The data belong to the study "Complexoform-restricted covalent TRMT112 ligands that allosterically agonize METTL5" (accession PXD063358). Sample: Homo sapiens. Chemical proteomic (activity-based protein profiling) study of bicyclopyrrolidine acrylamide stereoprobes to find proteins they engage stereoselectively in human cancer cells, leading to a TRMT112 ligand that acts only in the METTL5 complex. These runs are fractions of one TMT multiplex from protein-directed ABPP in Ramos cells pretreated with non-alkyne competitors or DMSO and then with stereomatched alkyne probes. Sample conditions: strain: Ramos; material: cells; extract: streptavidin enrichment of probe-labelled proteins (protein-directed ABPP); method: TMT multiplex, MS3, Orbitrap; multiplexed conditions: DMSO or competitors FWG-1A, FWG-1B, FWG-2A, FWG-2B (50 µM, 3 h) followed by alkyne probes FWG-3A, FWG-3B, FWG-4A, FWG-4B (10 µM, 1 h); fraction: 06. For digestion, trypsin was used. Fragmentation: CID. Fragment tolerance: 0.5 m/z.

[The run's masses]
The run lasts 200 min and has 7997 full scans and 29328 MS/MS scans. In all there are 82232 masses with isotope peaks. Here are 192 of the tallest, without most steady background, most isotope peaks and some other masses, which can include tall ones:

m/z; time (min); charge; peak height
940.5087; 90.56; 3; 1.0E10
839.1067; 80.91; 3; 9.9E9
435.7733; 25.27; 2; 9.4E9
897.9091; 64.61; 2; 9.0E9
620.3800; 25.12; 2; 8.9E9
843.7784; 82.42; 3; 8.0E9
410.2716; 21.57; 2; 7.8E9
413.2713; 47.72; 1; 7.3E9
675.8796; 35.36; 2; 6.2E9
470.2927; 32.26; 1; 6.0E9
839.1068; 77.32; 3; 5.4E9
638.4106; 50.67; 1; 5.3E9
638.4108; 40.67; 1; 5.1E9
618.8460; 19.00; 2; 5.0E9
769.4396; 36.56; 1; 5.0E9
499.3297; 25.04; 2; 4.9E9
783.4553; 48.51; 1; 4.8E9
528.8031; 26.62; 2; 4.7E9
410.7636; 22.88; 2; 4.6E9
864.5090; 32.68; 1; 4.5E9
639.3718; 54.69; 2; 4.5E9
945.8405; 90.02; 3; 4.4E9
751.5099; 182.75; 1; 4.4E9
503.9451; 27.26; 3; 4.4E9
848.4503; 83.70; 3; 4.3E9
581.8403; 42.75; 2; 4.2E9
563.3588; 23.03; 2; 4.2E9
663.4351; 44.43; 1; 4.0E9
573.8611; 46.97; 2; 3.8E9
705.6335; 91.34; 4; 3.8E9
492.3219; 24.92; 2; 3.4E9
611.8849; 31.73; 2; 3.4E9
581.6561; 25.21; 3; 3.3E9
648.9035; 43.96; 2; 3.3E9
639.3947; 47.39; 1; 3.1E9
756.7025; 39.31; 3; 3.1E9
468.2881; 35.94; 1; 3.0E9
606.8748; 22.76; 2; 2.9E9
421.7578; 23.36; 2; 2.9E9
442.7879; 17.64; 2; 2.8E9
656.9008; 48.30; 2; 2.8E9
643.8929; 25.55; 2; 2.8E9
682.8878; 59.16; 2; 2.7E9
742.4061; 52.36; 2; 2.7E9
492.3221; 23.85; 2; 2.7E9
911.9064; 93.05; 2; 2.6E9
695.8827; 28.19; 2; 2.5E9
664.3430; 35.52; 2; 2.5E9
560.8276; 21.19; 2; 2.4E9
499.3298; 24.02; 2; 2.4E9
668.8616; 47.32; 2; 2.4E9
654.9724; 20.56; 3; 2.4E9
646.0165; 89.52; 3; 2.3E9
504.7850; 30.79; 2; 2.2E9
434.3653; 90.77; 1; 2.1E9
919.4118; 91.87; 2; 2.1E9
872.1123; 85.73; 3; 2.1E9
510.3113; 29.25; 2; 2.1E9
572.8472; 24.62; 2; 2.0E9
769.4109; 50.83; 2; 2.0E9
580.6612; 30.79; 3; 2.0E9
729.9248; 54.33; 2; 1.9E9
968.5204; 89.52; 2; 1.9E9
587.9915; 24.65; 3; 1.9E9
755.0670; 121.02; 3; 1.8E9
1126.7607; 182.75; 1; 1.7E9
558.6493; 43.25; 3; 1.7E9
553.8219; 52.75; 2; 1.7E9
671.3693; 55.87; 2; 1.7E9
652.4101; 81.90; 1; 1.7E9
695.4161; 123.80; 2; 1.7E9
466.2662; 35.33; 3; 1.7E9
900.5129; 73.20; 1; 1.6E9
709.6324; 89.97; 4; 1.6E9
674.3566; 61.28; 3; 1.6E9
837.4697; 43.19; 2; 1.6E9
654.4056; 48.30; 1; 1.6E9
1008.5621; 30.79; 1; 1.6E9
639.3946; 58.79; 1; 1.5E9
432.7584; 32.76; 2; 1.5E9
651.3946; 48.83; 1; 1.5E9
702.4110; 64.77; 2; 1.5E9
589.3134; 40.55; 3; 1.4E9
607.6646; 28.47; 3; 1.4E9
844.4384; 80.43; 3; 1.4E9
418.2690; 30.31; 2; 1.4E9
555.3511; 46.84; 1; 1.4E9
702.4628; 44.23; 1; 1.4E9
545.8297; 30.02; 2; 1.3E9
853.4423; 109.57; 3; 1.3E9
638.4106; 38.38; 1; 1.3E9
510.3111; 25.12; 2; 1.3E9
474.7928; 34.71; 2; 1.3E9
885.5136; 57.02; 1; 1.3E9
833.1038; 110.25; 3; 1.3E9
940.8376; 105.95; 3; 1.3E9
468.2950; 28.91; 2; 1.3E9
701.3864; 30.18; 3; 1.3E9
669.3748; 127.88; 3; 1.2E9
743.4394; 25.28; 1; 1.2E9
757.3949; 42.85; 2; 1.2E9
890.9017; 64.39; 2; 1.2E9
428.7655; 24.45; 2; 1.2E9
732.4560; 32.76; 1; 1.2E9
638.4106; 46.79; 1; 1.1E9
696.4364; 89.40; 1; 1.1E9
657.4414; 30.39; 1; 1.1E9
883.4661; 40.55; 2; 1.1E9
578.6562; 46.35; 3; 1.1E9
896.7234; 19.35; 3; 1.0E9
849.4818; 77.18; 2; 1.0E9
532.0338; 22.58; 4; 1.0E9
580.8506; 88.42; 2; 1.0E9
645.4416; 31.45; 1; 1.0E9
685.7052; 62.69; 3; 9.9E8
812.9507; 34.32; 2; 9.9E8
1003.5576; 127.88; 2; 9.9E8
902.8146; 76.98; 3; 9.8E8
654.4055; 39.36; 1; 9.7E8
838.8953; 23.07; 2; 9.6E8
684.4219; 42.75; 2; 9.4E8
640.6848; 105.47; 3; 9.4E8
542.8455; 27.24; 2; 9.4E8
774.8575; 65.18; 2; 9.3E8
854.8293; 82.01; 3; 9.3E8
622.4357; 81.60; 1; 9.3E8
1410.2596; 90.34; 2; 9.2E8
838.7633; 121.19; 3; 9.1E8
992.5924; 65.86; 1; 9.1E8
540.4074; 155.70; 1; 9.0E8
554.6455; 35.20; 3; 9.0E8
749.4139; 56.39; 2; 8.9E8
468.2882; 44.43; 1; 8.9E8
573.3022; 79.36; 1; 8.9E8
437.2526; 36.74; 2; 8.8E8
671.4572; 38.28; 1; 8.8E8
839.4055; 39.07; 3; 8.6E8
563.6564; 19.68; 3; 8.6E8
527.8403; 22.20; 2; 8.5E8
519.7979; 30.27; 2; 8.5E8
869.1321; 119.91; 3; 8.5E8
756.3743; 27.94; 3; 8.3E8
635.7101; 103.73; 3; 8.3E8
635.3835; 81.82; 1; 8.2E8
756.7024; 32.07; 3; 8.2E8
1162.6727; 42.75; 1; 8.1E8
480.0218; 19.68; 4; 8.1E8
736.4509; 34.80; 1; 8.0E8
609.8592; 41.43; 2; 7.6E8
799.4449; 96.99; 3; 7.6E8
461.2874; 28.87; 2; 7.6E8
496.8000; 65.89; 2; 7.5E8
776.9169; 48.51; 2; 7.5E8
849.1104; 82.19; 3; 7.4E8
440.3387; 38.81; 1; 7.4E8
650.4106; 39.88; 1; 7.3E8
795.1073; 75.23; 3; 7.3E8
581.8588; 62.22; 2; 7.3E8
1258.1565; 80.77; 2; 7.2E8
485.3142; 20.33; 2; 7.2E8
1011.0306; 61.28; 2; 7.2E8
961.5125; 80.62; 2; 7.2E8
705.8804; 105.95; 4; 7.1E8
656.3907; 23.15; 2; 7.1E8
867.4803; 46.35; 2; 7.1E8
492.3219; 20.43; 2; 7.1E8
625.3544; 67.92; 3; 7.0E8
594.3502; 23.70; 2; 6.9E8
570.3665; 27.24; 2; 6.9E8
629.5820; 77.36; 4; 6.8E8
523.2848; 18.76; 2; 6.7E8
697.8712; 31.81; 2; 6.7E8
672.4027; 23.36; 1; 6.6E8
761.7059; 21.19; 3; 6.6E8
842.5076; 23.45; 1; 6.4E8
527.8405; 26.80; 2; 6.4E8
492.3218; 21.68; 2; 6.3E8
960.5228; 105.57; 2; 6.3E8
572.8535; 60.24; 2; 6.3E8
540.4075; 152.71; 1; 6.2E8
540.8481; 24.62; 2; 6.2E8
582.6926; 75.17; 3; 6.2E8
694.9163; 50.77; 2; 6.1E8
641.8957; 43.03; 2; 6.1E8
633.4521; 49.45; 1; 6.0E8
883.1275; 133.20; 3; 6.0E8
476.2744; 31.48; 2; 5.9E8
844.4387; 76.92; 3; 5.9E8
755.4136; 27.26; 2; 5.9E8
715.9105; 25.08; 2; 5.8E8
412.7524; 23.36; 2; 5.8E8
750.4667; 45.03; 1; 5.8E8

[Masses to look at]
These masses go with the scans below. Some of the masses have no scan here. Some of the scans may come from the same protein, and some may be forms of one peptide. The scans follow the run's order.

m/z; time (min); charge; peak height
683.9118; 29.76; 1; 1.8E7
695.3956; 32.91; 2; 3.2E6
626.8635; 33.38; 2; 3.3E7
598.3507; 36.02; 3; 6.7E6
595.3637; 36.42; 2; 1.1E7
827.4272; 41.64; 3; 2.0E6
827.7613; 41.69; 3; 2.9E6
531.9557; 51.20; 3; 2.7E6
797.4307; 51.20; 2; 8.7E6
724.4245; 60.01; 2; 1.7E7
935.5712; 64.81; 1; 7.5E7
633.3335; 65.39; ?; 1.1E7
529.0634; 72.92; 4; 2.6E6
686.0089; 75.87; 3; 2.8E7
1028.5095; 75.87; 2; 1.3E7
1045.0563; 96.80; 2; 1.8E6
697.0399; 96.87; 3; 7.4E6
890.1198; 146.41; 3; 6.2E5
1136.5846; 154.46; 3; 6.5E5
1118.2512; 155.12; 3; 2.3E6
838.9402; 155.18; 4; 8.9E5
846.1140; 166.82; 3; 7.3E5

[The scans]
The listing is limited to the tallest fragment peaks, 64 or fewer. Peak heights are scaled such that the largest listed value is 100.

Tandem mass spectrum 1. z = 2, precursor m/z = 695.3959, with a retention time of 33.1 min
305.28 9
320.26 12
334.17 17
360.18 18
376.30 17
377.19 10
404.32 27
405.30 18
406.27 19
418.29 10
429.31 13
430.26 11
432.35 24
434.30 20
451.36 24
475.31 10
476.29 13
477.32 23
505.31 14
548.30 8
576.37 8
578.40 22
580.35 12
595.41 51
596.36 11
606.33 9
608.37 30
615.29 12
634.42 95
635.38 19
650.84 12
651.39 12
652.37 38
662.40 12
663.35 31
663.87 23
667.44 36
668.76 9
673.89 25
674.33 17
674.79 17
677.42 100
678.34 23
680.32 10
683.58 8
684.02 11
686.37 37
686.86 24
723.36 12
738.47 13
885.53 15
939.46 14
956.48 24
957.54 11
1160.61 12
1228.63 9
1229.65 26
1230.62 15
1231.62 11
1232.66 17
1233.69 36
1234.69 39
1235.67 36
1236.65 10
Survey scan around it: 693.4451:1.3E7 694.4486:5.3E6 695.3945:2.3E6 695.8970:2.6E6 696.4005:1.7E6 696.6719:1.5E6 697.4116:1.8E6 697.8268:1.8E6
Sequence: [TMTpro]-EAFASEK[TMTpro], probability 99%
Explained peaks: {"a1": 406.27, "b1": 434.30, "y1": 451.36, "a2": 477.32, "b2": 505.31, "y2": 580.35, "b3-18": 634.42, "b3-18 13C": 635.38, "b3": 652.37, "y3": 667.44, "p-18^2": 686.37, "b4": 723.36, "y4": 738.47, "y5": 885.53, "b6": 939.46, "y6": 956.48, "y6 13C": 957.54}

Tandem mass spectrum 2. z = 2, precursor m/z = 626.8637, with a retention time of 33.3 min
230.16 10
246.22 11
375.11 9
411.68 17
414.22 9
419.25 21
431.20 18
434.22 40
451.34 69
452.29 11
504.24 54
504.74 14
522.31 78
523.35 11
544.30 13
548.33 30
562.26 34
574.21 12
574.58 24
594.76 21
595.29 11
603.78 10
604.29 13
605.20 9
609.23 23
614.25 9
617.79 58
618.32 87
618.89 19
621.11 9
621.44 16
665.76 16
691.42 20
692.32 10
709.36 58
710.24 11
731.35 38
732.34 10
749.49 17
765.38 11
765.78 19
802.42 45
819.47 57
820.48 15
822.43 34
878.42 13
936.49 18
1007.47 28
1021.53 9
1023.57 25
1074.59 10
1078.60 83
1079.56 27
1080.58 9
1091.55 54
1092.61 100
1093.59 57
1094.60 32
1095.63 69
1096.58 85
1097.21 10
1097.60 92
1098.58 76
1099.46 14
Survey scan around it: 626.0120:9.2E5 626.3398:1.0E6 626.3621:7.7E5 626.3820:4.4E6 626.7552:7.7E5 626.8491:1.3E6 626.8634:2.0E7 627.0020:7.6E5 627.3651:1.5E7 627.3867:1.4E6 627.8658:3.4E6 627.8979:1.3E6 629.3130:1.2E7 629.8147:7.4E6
Sequence: FGAVEGAVAK[TMTpro], probability 99%
Explained peaks: {"b4": 375.11, "y1": 451.34, "y1 13C": 452.29, "b5": 504.24, "y2": 522.31, "y2 13C": 523.35, "a7 or y3-17": 604.29, "b7-18": 614.25, "p-18^2": 618.32, "y3": 621.44, "b8": 731.35, "b8 13C": 732.34, "y5": 749.49, "b9": 802.42, "y6": 878.42}

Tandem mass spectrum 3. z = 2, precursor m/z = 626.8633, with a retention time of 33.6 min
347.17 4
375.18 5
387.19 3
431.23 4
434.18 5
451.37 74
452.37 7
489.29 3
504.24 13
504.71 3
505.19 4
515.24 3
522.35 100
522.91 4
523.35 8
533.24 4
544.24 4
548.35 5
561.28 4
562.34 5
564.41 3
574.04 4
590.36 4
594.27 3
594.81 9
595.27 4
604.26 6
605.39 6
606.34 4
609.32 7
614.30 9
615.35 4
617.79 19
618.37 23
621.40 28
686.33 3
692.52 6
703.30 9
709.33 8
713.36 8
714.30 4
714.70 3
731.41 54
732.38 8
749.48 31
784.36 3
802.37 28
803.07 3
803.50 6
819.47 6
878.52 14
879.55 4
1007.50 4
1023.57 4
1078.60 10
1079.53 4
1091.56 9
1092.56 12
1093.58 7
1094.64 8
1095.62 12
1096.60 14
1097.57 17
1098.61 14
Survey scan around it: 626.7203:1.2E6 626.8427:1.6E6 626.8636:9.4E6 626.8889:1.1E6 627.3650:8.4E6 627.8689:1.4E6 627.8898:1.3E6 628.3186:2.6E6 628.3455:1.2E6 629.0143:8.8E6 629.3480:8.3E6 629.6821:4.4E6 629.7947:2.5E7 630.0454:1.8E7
The same precursor as scan 2 and at about the same time. The peaks in common include that scan's b5, b8, b9, y1, y2, y3, y5 and y6.
Sequence: FGAVEGAVAK[TMTpro], probability 99%
Explained peaks: {"a4": 347.17, "b4": 375.18, "y1": 451.37, "y1 13C": 452.37, "y7^2": 489.29, "b5": 504.24, "y2": 522.35, "a6": 533.24, "b6": 561.28, "b7-18": 614.30, "b7-18 13C": 615.35, "p-18^2": 617.79, "y3": 621.40, "y4": 692.52, "b8-18": 713.36, "b8-18 13C": 714.30, "b8": 731.41, "y5": 749.48, "b9-18": 784.36, "b9": 802.37, "y6": 878.52, "y6 13C": 879.55}

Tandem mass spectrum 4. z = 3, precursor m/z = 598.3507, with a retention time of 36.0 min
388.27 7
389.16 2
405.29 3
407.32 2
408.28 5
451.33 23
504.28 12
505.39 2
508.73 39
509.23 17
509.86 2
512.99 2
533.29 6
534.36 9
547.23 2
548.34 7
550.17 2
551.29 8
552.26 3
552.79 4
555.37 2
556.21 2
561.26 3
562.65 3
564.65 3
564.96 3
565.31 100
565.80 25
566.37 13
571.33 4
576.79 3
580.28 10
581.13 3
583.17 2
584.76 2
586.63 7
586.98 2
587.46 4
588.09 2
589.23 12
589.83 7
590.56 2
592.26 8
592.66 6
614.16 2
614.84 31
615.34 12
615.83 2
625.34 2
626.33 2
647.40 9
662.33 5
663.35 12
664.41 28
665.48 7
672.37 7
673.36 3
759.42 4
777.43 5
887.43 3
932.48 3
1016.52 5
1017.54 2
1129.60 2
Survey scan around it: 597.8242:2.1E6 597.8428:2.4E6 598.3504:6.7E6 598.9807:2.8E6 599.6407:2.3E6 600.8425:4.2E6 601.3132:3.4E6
Sequence: [TMTpro]-AQPASQEIVNK[TMTpro], probability 99%
Explained peaks: {"y1": 451.33, "b2": 504.28, "b2 13C": 505.39, "b7^2": 508.73, "y2-17": 548.34, "y7^2": 561.26, "y2": 565.31, "b8^2": 565.80, "b9^2": 614.84, "y3-17": 647.40, "b10-18^2 or b10-17^2": 663.35, "y3": 664.41, "y3 13C": 665.48, "b4": 672.37, "b4 13C": 673.36, "b5": 759.42, "y4": 777.43, "b6": 887.43, "b7": 1016.52, "b8": 1129.60}

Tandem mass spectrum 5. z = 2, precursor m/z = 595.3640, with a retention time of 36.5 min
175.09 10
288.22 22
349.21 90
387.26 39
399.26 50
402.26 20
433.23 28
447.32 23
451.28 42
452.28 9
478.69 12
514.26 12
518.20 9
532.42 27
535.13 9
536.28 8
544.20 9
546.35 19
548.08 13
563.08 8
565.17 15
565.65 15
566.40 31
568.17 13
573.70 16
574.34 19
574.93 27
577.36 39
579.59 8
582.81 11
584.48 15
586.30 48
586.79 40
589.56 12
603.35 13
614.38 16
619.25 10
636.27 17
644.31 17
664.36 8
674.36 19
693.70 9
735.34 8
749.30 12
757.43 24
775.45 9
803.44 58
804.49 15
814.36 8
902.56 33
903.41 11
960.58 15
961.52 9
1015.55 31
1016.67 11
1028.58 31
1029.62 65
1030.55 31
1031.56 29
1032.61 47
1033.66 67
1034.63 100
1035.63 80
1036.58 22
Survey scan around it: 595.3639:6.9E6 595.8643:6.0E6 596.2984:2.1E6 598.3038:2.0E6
Sequence: [TMTpro]-QIQEVIR, probability 95%
Explained peaks: {"y1": 175.09, "y2": 288.22, "y3": 387.26, "b1": 433.23, "b2": 546.35, "p-18^2": 586.30, "y5": 644.31, "b3": 674.36, "y6": 757.43, "a4": 775.45, "b4": 803.44, "b4 13C": 804.49, "b5": 902.56, "b5 13C": 903.41, "b6": 1015.55, "b6 13C": 1016.67}

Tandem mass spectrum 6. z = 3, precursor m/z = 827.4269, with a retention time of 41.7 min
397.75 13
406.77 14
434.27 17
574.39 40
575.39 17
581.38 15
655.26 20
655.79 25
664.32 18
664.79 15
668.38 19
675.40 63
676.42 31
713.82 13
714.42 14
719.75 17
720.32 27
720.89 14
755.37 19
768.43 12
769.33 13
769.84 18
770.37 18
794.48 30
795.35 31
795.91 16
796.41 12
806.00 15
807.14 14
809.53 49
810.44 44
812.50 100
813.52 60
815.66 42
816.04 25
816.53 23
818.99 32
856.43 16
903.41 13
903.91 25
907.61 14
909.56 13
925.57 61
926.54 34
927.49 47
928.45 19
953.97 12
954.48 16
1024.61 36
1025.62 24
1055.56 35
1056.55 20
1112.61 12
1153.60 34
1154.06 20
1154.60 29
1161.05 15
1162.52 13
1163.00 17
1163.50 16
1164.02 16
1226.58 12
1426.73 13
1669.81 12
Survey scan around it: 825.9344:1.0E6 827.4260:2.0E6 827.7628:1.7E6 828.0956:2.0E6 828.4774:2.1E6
Sequence: [TMTpro]-EFSSTAQGNTEVIHTGTLQR, probability 99%
Explained peaks: {"y7^2": 406.77, "b1": 434.27, "y5": 574.39, "y5 13C": 575.39, "b2": 581.38, "b10^2": 664.32, "b3": 668.38, "y6": 675.40, "y6 13C": 676.42, "y13^2": 713.82, "b4": 755.37, "y14-18^2": 768.43, "y7-18": 794.48, "y7": 812.50, "y7 13C": 813.52, "b5": 856.43, "b14^2": 903.91, "b6-18": 909.56, "y8": 925.57, "y8 13C": 926.54, "b6": 927.49, "b6 13C": 928.45, "b15^2": 953.97, "y9": 1024.61, "y9 13C": 1025.62, "b7": 1055.56, "b7 13C": 1056.55, "b8": 1112.61, "b19^2": 1154.06, "b9": 1226.58}

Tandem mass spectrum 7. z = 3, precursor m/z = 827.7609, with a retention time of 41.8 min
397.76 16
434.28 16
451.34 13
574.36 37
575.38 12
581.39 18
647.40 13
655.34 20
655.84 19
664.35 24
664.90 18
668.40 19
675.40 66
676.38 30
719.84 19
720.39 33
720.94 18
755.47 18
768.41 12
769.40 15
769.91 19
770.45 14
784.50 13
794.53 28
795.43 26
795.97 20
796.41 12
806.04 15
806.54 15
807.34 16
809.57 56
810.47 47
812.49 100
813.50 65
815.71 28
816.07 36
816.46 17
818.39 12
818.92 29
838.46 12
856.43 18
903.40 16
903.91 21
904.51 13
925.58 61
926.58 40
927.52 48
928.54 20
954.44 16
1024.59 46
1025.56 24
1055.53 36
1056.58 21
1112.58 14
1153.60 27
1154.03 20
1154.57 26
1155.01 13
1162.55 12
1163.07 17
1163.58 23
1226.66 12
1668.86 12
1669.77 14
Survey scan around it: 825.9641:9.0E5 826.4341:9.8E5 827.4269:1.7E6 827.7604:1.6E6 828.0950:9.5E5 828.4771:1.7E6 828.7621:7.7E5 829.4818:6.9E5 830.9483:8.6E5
Sequence: [TMTpro]-EFSSTAQGNTEVIHTGTLQR isolated at M+1, probability 98%
Explained peaks: {"b1": 434.28, "y5": 574.36, "y5 13C": 575.38, "b2": 581.39, "b10-18^2": 655.34, "b10^2": 664.35, "b3": 668.40, "y6": 675.40, "y6 13C": 676.38, "b11-18^2": 719.84, "b4": 755.47, "y14-18^2": 768.41, "y7-18": 794.53, "y7": 812.49, "y7 13C": 813.50, "b5-18": 838.46, "b5": 856.43, "b14^2": 903.91, "y8": 925.58, "y8 13C": 926.58, "b6": 927.52, "b6 13C": 928.54, "b15^2": 954.44, "y9": 1024.59, "y9 13C": 1025.56, "b7": 1055.53, "b7 13C": 1056.58, "b8": 1112.58, "b19^2": 1154.03, "b9": 1226.66, "b13": 1668.86, "b13 13C": 1669.77}

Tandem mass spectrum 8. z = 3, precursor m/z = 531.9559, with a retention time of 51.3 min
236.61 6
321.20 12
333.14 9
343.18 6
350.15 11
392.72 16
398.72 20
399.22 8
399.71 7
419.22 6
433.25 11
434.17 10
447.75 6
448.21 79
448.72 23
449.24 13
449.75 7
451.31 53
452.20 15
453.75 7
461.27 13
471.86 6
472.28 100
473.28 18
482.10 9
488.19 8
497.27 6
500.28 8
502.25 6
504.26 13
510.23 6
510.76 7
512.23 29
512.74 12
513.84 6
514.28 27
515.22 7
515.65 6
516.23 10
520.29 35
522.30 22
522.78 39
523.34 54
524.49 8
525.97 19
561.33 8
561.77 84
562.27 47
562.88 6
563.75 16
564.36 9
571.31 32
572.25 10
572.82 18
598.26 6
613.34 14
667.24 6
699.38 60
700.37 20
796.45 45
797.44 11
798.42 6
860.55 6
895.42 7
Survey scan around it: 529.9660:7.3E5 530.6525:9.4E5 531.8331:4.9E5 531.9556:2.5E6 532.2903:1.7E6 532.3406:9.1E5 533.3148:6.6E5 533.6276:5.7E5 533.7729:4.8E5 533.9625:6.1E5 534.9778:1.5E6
Sequence: [TMTpro]-FSQEVQVPEAR, probability 99%
Explained peaks: {"y4^2": 236.61, "y6^2": 350.15, "b5^2": 448.21, "y4": 472.28, "y4 13C": 473.28, "b6^2": 512.23, "p-18^3": 525.97, "b7^2": 561.77, "y5": 571.31, "y5 13C": 572.25, "b3": 667.24, "y6": 699.38, "y6 13C": 700.37, "b4": 796.45, "b4 13C": 797.44, "b5": 895.42}

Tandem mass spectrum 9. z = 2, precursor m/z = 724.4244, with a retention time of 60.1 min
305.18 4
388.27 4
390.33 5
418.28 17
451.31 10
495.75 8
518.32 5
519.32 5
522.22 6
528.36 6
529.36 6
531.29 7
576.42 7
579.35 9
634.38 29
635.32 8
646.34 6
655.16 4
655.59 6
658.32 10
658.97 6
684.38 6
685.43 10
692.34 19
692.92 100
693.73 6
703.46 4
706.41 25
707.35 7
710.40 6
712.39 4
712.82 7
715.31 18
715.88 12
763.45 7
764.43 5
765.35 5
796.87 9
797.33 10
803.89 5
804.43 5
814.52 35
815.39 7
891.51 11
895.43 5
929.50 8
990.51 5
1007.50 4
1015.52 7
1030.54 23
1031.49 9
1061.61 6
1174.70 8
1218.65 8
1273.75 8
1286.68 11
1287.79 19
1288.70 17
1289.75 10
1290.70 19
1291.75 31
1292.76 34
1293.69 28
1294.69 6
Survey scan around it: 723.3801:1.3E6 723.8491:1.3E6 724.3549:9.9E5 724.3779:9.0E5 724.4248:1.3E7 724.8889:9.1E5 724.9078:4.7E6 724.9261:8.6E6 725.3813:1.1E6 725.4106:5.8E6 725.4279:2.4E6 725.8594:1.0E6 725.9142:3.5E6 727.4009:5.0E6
Sequence: [TMTpro]-LTDEQVALVR, probability 99%
Explained peaks: {"a1": 390.33, "b1": 418.28, "b2": 519.32, "b3": 634.38, "b3 13C": 635.32, "y6": 685.43, "p-18^2": 715.31, "b4": 763.45, "y7": 814.52, "y7 13C": 815.39, "b5": 891.51, "y8": 929.50, "b6": 990.51, "y9": 1030.54, "y9 13C": 1031.49, "b7": 1061.61, "b8": 1174.70, "b9": 1273.75}

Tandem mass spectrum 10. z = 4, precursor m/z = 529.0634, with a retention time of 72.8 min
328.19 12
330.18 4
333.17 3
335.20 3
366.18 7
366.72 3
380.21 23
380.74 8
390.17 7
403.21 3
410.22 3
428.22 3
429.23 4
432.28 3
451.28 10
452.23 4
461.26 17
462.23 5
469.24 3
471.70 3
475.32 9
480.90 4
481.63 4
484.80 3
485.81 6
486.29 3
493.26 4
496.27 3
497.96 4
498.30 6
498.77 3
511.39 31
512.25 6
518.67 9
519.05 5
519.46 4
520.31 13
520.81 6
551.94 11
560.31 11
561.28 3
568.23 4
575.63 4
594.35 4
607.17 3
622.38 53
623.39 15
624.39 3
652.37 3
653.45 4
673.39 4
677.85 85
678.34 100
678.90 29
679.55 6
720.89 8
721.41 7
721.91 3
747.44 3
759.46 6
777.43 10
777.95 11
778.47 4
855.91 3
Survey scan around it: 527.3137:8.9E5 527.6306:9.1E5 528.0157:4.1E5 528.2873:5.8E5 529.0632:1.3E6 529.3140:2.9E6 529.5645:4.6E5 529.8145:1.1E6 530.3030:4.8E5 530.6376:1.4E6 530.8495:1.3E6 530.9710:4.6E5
Sequence: [TMTpro]-VAFHPARPFLLVASQR, probability 99%
Explained peaks: {"b4^2": 380.21, "y3": 390.17, "y4": 461.26, "y4 13C": 462.23, "b2": 475.32, "b11^3": 518.67, "b12^3": 551.94, "y5": 560.31, "y5 13C": 561.28, "b3": 622.38, "b3 13C": 623.39, "y6": 673.39, "y12^2": 678.34, "b10^2": 720.89, "b4": 759.46, "b11^2": 777.95}

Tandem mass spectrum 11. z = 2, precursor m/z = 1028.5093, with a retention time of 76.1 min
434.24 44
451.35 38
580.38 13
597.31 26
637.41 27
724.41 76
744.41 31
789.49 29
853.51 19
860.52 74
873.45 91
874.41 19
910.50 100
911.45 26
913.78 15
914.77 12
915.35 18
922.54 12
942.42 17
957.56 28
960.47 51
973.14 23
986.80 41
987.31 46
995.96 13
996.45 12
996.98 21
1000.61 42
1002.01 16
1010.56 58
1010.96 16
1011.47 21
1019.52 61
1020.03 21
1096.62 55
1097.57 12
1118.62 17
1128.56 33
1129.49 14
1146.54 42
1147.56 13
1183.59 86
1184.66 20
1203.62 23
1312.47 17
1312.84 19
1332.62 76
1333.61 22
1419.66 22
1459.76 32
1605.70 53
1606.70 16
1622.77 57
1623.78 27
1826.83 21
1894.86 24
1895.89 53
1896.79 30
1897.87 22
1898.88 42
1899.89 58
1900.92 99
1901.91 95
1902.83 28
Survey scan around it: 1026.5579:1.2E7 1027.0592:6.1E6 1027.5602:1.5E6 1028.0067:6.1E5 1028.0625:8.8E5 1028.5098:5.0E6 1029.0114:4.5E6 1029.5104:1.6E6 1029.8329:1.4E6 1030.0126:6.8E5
Sequence: [TMTpro]-EYFESWGESGEK[TMTpro], probability 99%
Explained peaks: {"b1": 434.24, "y1": 451.35, "y2": 580.38, "b2": 597.31, "y3": 637.41, "y4": 724.41, "b3": 744.41, "y5": 853.51, "b4": 873.45, "b4 13C": 874.41, "y6": 910.50, "y6 13C": 911.45, "b5-18": 942.42, "b5": 960.47, "p-18^2": 1019.52, "y7": 1096.62, "y7 13C": 1097.57, "b6-18": 1128.56, "b6-18 13C": 1129.49, "b6": 1146.54, "b6 13C": 1147.56, "y8": 1183.59, "y8 13C": 1184.66, "b7": 1203.62, "y9": 1312.84, "b8": 1332.62, "b8 13C": 1333.61, "b9": 1419.66, "y10": 1459.76, "b11": 1605.70, "b11 13C": 1606.70, "y11": 1622.77, "y11 13C": 1623.78}

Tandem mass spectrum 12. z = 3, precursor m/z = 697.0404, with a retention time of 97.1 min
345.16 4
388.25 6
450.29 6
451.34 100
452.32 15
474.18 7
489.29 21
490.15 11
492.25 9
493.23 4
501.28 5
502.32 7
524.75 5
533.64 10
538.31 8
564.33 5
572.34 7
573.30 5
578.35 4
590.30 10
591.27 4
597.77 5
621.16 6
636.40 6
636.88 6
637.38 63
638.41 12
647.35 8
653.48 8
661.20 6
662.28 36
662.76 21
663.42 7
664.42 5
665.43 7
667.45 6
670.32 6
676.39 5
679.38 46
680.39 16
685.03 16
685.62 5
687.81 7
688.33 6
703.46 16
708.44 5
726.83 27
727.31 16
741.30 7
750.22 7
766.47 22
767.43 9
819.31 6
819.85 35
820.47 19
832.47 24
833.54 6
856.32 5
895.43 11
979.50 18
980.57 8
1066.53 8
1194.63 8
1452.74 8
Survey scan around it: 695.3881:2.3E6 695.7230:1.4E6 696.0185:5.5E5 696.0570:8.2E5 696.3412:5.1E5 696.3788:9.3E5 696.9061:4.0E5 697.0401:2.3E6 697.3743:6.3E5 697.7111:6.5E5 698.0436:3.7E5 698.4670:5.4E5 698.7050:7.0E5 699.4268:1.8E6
Sequence: [TMTpro]-DVAIEFSQEEWK[TMTpro], probability 99%
Explained peaks: {"y1": 451.34, "y1 13C": 452.32, "b2-18": 501.28, "b7-18^2": 524.75, "b7^2": 533.64, "b3-18": 572.34, "b3": 590.30, "b3 13C": 591.27, "b8^2": 597.77, "y2": 637.38, "y2 13C": 638.41, "b9-18^2": 653.48, "b9^2": 662.28, "y8-18^2": 685.03, "b4": 703.46, "b10^2": 726.83, "y3": 766.47, "y3 13C": 767.43, "b11^2": 819.85, "b5": 832.47, "b5 13C": 833.54, "y4": 895.43, "b6": 979.50, "b6 13C": 980.57, "b7": 1066.53, "b8": 1194.63, "b10": 1452.74}

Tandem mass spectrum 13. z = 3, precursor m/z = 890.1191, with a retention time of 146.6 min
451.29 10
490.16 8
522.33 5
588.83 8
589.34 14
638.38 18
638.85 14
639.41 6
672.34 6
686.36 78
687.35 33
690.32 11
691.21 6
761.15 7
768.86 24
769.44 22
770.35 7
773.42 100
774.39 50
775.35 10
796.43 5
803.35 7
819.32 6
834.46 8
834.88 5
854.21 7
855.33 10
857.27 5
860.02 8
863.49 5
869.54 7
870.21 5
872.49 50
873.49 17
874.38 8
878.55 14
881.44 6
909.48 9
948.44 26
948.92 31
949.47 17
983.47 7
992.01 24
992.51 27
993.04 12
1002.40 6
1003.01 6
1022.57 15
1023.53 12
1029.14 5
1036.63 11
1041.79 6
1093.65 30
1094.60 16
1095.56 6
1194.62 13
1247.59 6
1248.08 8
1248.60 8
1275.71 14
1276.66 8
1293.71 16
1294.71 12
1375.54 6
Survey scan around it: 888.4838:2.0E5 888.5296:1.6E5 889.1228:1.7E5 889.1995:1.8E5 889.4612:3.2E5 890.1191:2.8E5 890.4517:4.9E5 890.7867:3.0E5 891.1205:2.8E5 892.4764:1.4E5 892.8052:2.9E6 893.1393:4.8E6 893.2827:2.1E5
Sequence: [TMTpro]-AYQELLATVNEMDISPDEAVR, probability 90%
Explained peaks: {"y5": 589.34, "y6": 686.36, "y6 13C": 687.35, "b11^2": 768.86, "y7": 773.42, "y7 13C": 774.39, "b4": 796.43, "b12^2": 834.46, "y8-17": 869.54, "b5": 909.48, "b14^2": 948.92, "b15^2": 992.01, "b6": 1022.57, "b6 13C": 1023.53, "b7": 1093.65, "b7 13C": 1094.60, "b8": 1194.62, "b20^2": 1248.08, "b9-18": 1275.71, "b9": 1293.71, "b9 13C": 1294.71, "y12": 1375.54}

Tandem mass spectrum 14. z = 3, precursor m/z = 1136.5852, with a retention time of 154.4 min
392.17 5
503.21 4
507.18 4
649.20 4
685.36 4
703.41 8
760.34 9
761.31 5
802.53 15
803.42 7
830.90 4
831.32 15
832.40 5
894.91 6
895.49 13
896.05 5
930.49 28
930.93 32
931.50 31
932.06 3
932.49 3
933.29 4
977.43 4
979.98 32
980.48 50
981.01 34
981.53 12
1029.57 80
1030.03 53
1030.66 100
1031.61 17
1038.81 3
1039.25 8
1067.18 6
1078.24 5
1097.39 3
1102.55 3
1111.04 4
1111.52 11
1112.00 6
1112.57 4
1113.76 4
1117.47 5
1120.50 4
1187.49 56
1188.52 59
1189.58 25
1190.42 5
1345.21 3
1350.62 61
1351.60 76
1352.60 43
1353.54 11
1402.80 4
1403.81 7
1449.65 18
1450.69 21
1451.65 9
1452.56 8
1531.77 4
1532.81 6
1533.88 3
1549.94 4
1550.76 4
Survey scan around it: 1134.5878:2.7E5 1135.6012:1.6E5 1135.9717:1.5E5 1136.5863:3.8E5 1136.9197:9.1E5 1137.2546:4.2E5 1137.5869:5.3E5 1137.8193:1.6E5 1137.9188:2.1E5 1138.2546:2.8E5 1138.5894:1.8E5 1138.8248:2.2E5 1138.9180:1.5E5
Sequence: [TMTpro]-AEVVVQVPYLEAGEAVVYPLQEAAADGC[Carbamidomethyl]R, probability 99%
Explained peaks: {"y3": 392.17, "y4": 507.18, "y6": 649.20, "b4-18": 685.36, "b4": 703.41, "b5": 802.53, "b5 13C": 803.42, "y8-18": 831.32, "b14^2": 895.49, "b15^2": 930.93, "y9": 977.43, "b16^2": 980.48, "b17^2": 1030.03, "b18^2": 1111.52, "y11": 1187.49, "y12": 1350.62, "y13": 1449.65}

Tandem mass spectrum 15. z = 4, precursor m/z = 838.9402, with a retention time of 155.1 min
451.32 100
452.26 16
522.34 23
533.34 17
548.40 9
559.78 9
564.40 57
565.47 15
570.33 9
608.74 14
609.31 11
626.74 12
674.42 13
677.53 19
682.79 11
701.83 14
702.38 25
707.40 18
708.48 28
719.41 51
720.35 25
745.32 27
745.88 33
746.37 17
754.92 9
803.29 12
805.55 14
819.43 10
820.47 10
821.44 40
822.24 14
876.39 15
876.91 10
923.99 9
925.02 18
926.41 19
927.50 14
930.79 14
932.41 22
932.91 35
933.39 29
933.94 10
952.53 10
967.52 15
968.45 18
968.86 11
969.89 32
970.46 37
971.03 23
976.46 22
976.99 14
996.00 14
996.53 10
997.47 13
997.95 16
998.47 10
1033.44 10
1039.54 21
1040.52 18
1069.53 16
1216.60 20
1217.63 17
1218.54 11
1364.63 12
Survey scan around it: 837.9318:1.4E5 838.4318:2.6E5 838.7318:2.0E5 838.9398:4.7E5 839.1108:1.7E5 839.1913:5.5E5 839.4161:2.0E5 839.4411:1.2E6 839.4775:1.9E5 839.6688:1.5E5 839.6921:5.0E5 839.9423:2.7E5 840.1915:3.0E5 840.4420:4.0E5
Sequence: [TMTpro]-EVWPEGDVFGSQDISPEEEIQLLK[TMTpro], probability 99%
Explained peaks: {"y1": 451.32, "y1 13C": 452.26, "b2": 533.34, "y2": 564.40, "y2 13C": 565.47, "y3": 677.53, "b3": 719.41, "b3 13C": 720.35, "y4": 805.55, "b13^2": 876.39, "b14^2": 932.91, "b15^2": 976.46, "y15^2": 996.00, "y16^2": 1069.53, "b8": 1216.60, "b8 13C": 1217.63}

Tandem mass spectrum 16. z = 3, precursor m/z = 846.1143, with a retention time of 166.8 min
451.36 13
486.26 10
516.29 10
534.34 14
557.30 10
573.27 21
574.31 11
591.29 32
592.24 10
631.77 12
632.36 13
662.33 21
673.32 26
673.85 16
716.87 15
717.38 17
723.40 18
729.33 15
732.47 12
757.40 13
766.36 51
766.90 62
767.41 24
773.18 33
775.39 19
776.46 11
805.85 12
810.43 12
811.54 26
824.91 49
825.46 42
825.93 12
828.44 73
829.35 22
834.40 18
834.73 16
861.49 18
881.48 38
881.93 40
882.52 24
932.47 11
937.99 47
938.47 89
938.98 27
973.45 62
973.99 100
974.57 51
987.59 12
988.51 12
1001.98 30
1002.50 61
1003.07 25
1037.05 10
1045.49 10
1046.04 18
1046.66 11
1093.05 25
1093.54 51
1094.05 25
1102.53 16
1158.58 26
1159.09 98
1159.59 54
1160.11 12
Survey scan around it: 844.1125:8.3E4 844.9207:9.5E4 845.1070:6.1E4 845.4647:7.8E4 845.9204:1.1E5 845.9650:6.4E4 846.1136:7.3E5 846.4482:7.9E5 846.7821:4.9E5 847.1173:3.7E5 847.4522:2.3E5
Sequence: [TMTpro]-AQDIEAGDGTTSVVIIAGSLLDS, probability 90%
Explained peaks: {"b2-18": 486.26, "y5-18": 516.29, "y5": 534.34, "y6-18": 573.27, "y6": 591.29, "y6 13C": 592.24, "y7": 662.33, "b4": 732.47, "y8-18": 757.40, "b13-18^2": 766.36, "y8": 775.39, "y8 13C": 776.46, "b14^2": 824.91, "b5": 861.49, "b15^2": 881.93, "b6": 932.47, "b16^2": 938.47, "b17^2": 973.99, "y10": 987.59, "b18^2": 1002.50, "b19^2": 1045.49, "b21^2": 1159.09}

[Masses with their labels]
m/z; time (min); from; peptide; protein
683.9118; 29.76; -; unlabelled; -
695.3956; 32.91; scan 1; [TMTpro]-EAFASEK[TMTpro]; TIMELESS
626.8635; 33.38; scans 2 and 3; FGAVEGAVAK[TMTpro]; PTGES2
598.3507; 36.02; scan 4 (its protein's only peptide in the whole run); [TMTpro]-AQPASQEIVNK[TMTpro]; ZNF654 (rests on one peptide)
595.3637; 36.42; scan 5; [TMTpro]-QIQEVIR; ARHGAP45
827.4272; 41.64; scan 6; [TMTpro]-EFSSTAQGNTEVIHTGTLQR; ZNF525 (or a close relative)
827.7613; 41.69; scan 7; [TMTpro]-EFSSTAQGNTEVIHTGTLQR isolated at M+1; ZNF525 (or a close relative)
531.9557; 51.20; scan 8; [TMTpro]-FSQEVQVPEAR; RRM2B
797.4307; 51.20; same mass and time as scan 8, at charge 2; [TMTpro]-FSQEVQVPEAR; RRM2B
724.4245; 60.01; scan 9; [TMTpro]-LTDEQVALVR; BOP1
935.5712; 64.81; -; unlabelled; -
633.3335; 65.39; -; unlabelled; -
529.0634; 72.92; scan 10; [TMTpro]-VAFHPARPFLLVASQR; BOP1
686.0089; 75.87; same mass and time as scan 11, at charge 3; [TMTpro]-EYFESWGESGEK[TMTpro]; CYP51A1
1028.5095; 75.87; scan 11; [TMTpro]-EYFESWGESGEK[TMTpro]; CYP51A1
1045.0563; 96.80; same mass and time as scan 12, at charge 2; [TMTpro]-DVAIEFSQEEWK[TMTpro]; ZNF525 (or a close relative)
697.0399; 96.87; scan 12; [TMTpro]-DVAIEFSQEEWK[TMTpro]; ZNF525 (or a close relative)
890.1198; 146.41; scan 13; [TMTpro]-AYQELLATVNEMDISPDEAVR; TIMELESS
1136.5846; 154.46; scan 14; [TMTpro]-AEVVVQVPYLEAGEAVVYPLQEAAADGC[Carbamidomethyl]R; ARHGAP45
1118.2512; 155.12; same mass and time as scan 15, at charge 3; [TMTpro]-EVWPEGDVFGSQDISPEEEIQLLK[TMTpro]; TIMELESS
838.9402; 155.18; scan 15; [TMTpro]-EVWPEGDVFGSQDISPEEEIQLLK[TMTpro]; TIMELESS
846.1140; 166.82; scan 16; [TMTpro]-AQDIEAGDGTTSVVIIAGSLLDS; CCT4

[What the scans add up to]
- Scans 1, 13 and 15: 3 peptides of Protein timeless homolog (TIMELESS, Q9UNS1). These scans cover residues 122-128, 442-462 and 624-647 of its 1208 residues.
- Scans 5 and 14: 2 peptides of Rho GTPase-activating protein 45 (ARHGAP45, Q92619). These scans cover residues 490-496 and 993-1021 of its 1136 residues.
- Scans 6, 7 and 12: 2 peptides of Zinc finger protein 525 (ZNF525, Q8N782). These scans cover residues 12-23 and 57-76 of its 479 residues. Each could also come from a close relative.
- Scans 9 and 10: 2 peptides of Ribosome biogenesis protein BOP1 (BOP1, Q14137). These scans cover residues 196-205 and 585-600 of its 746 residues.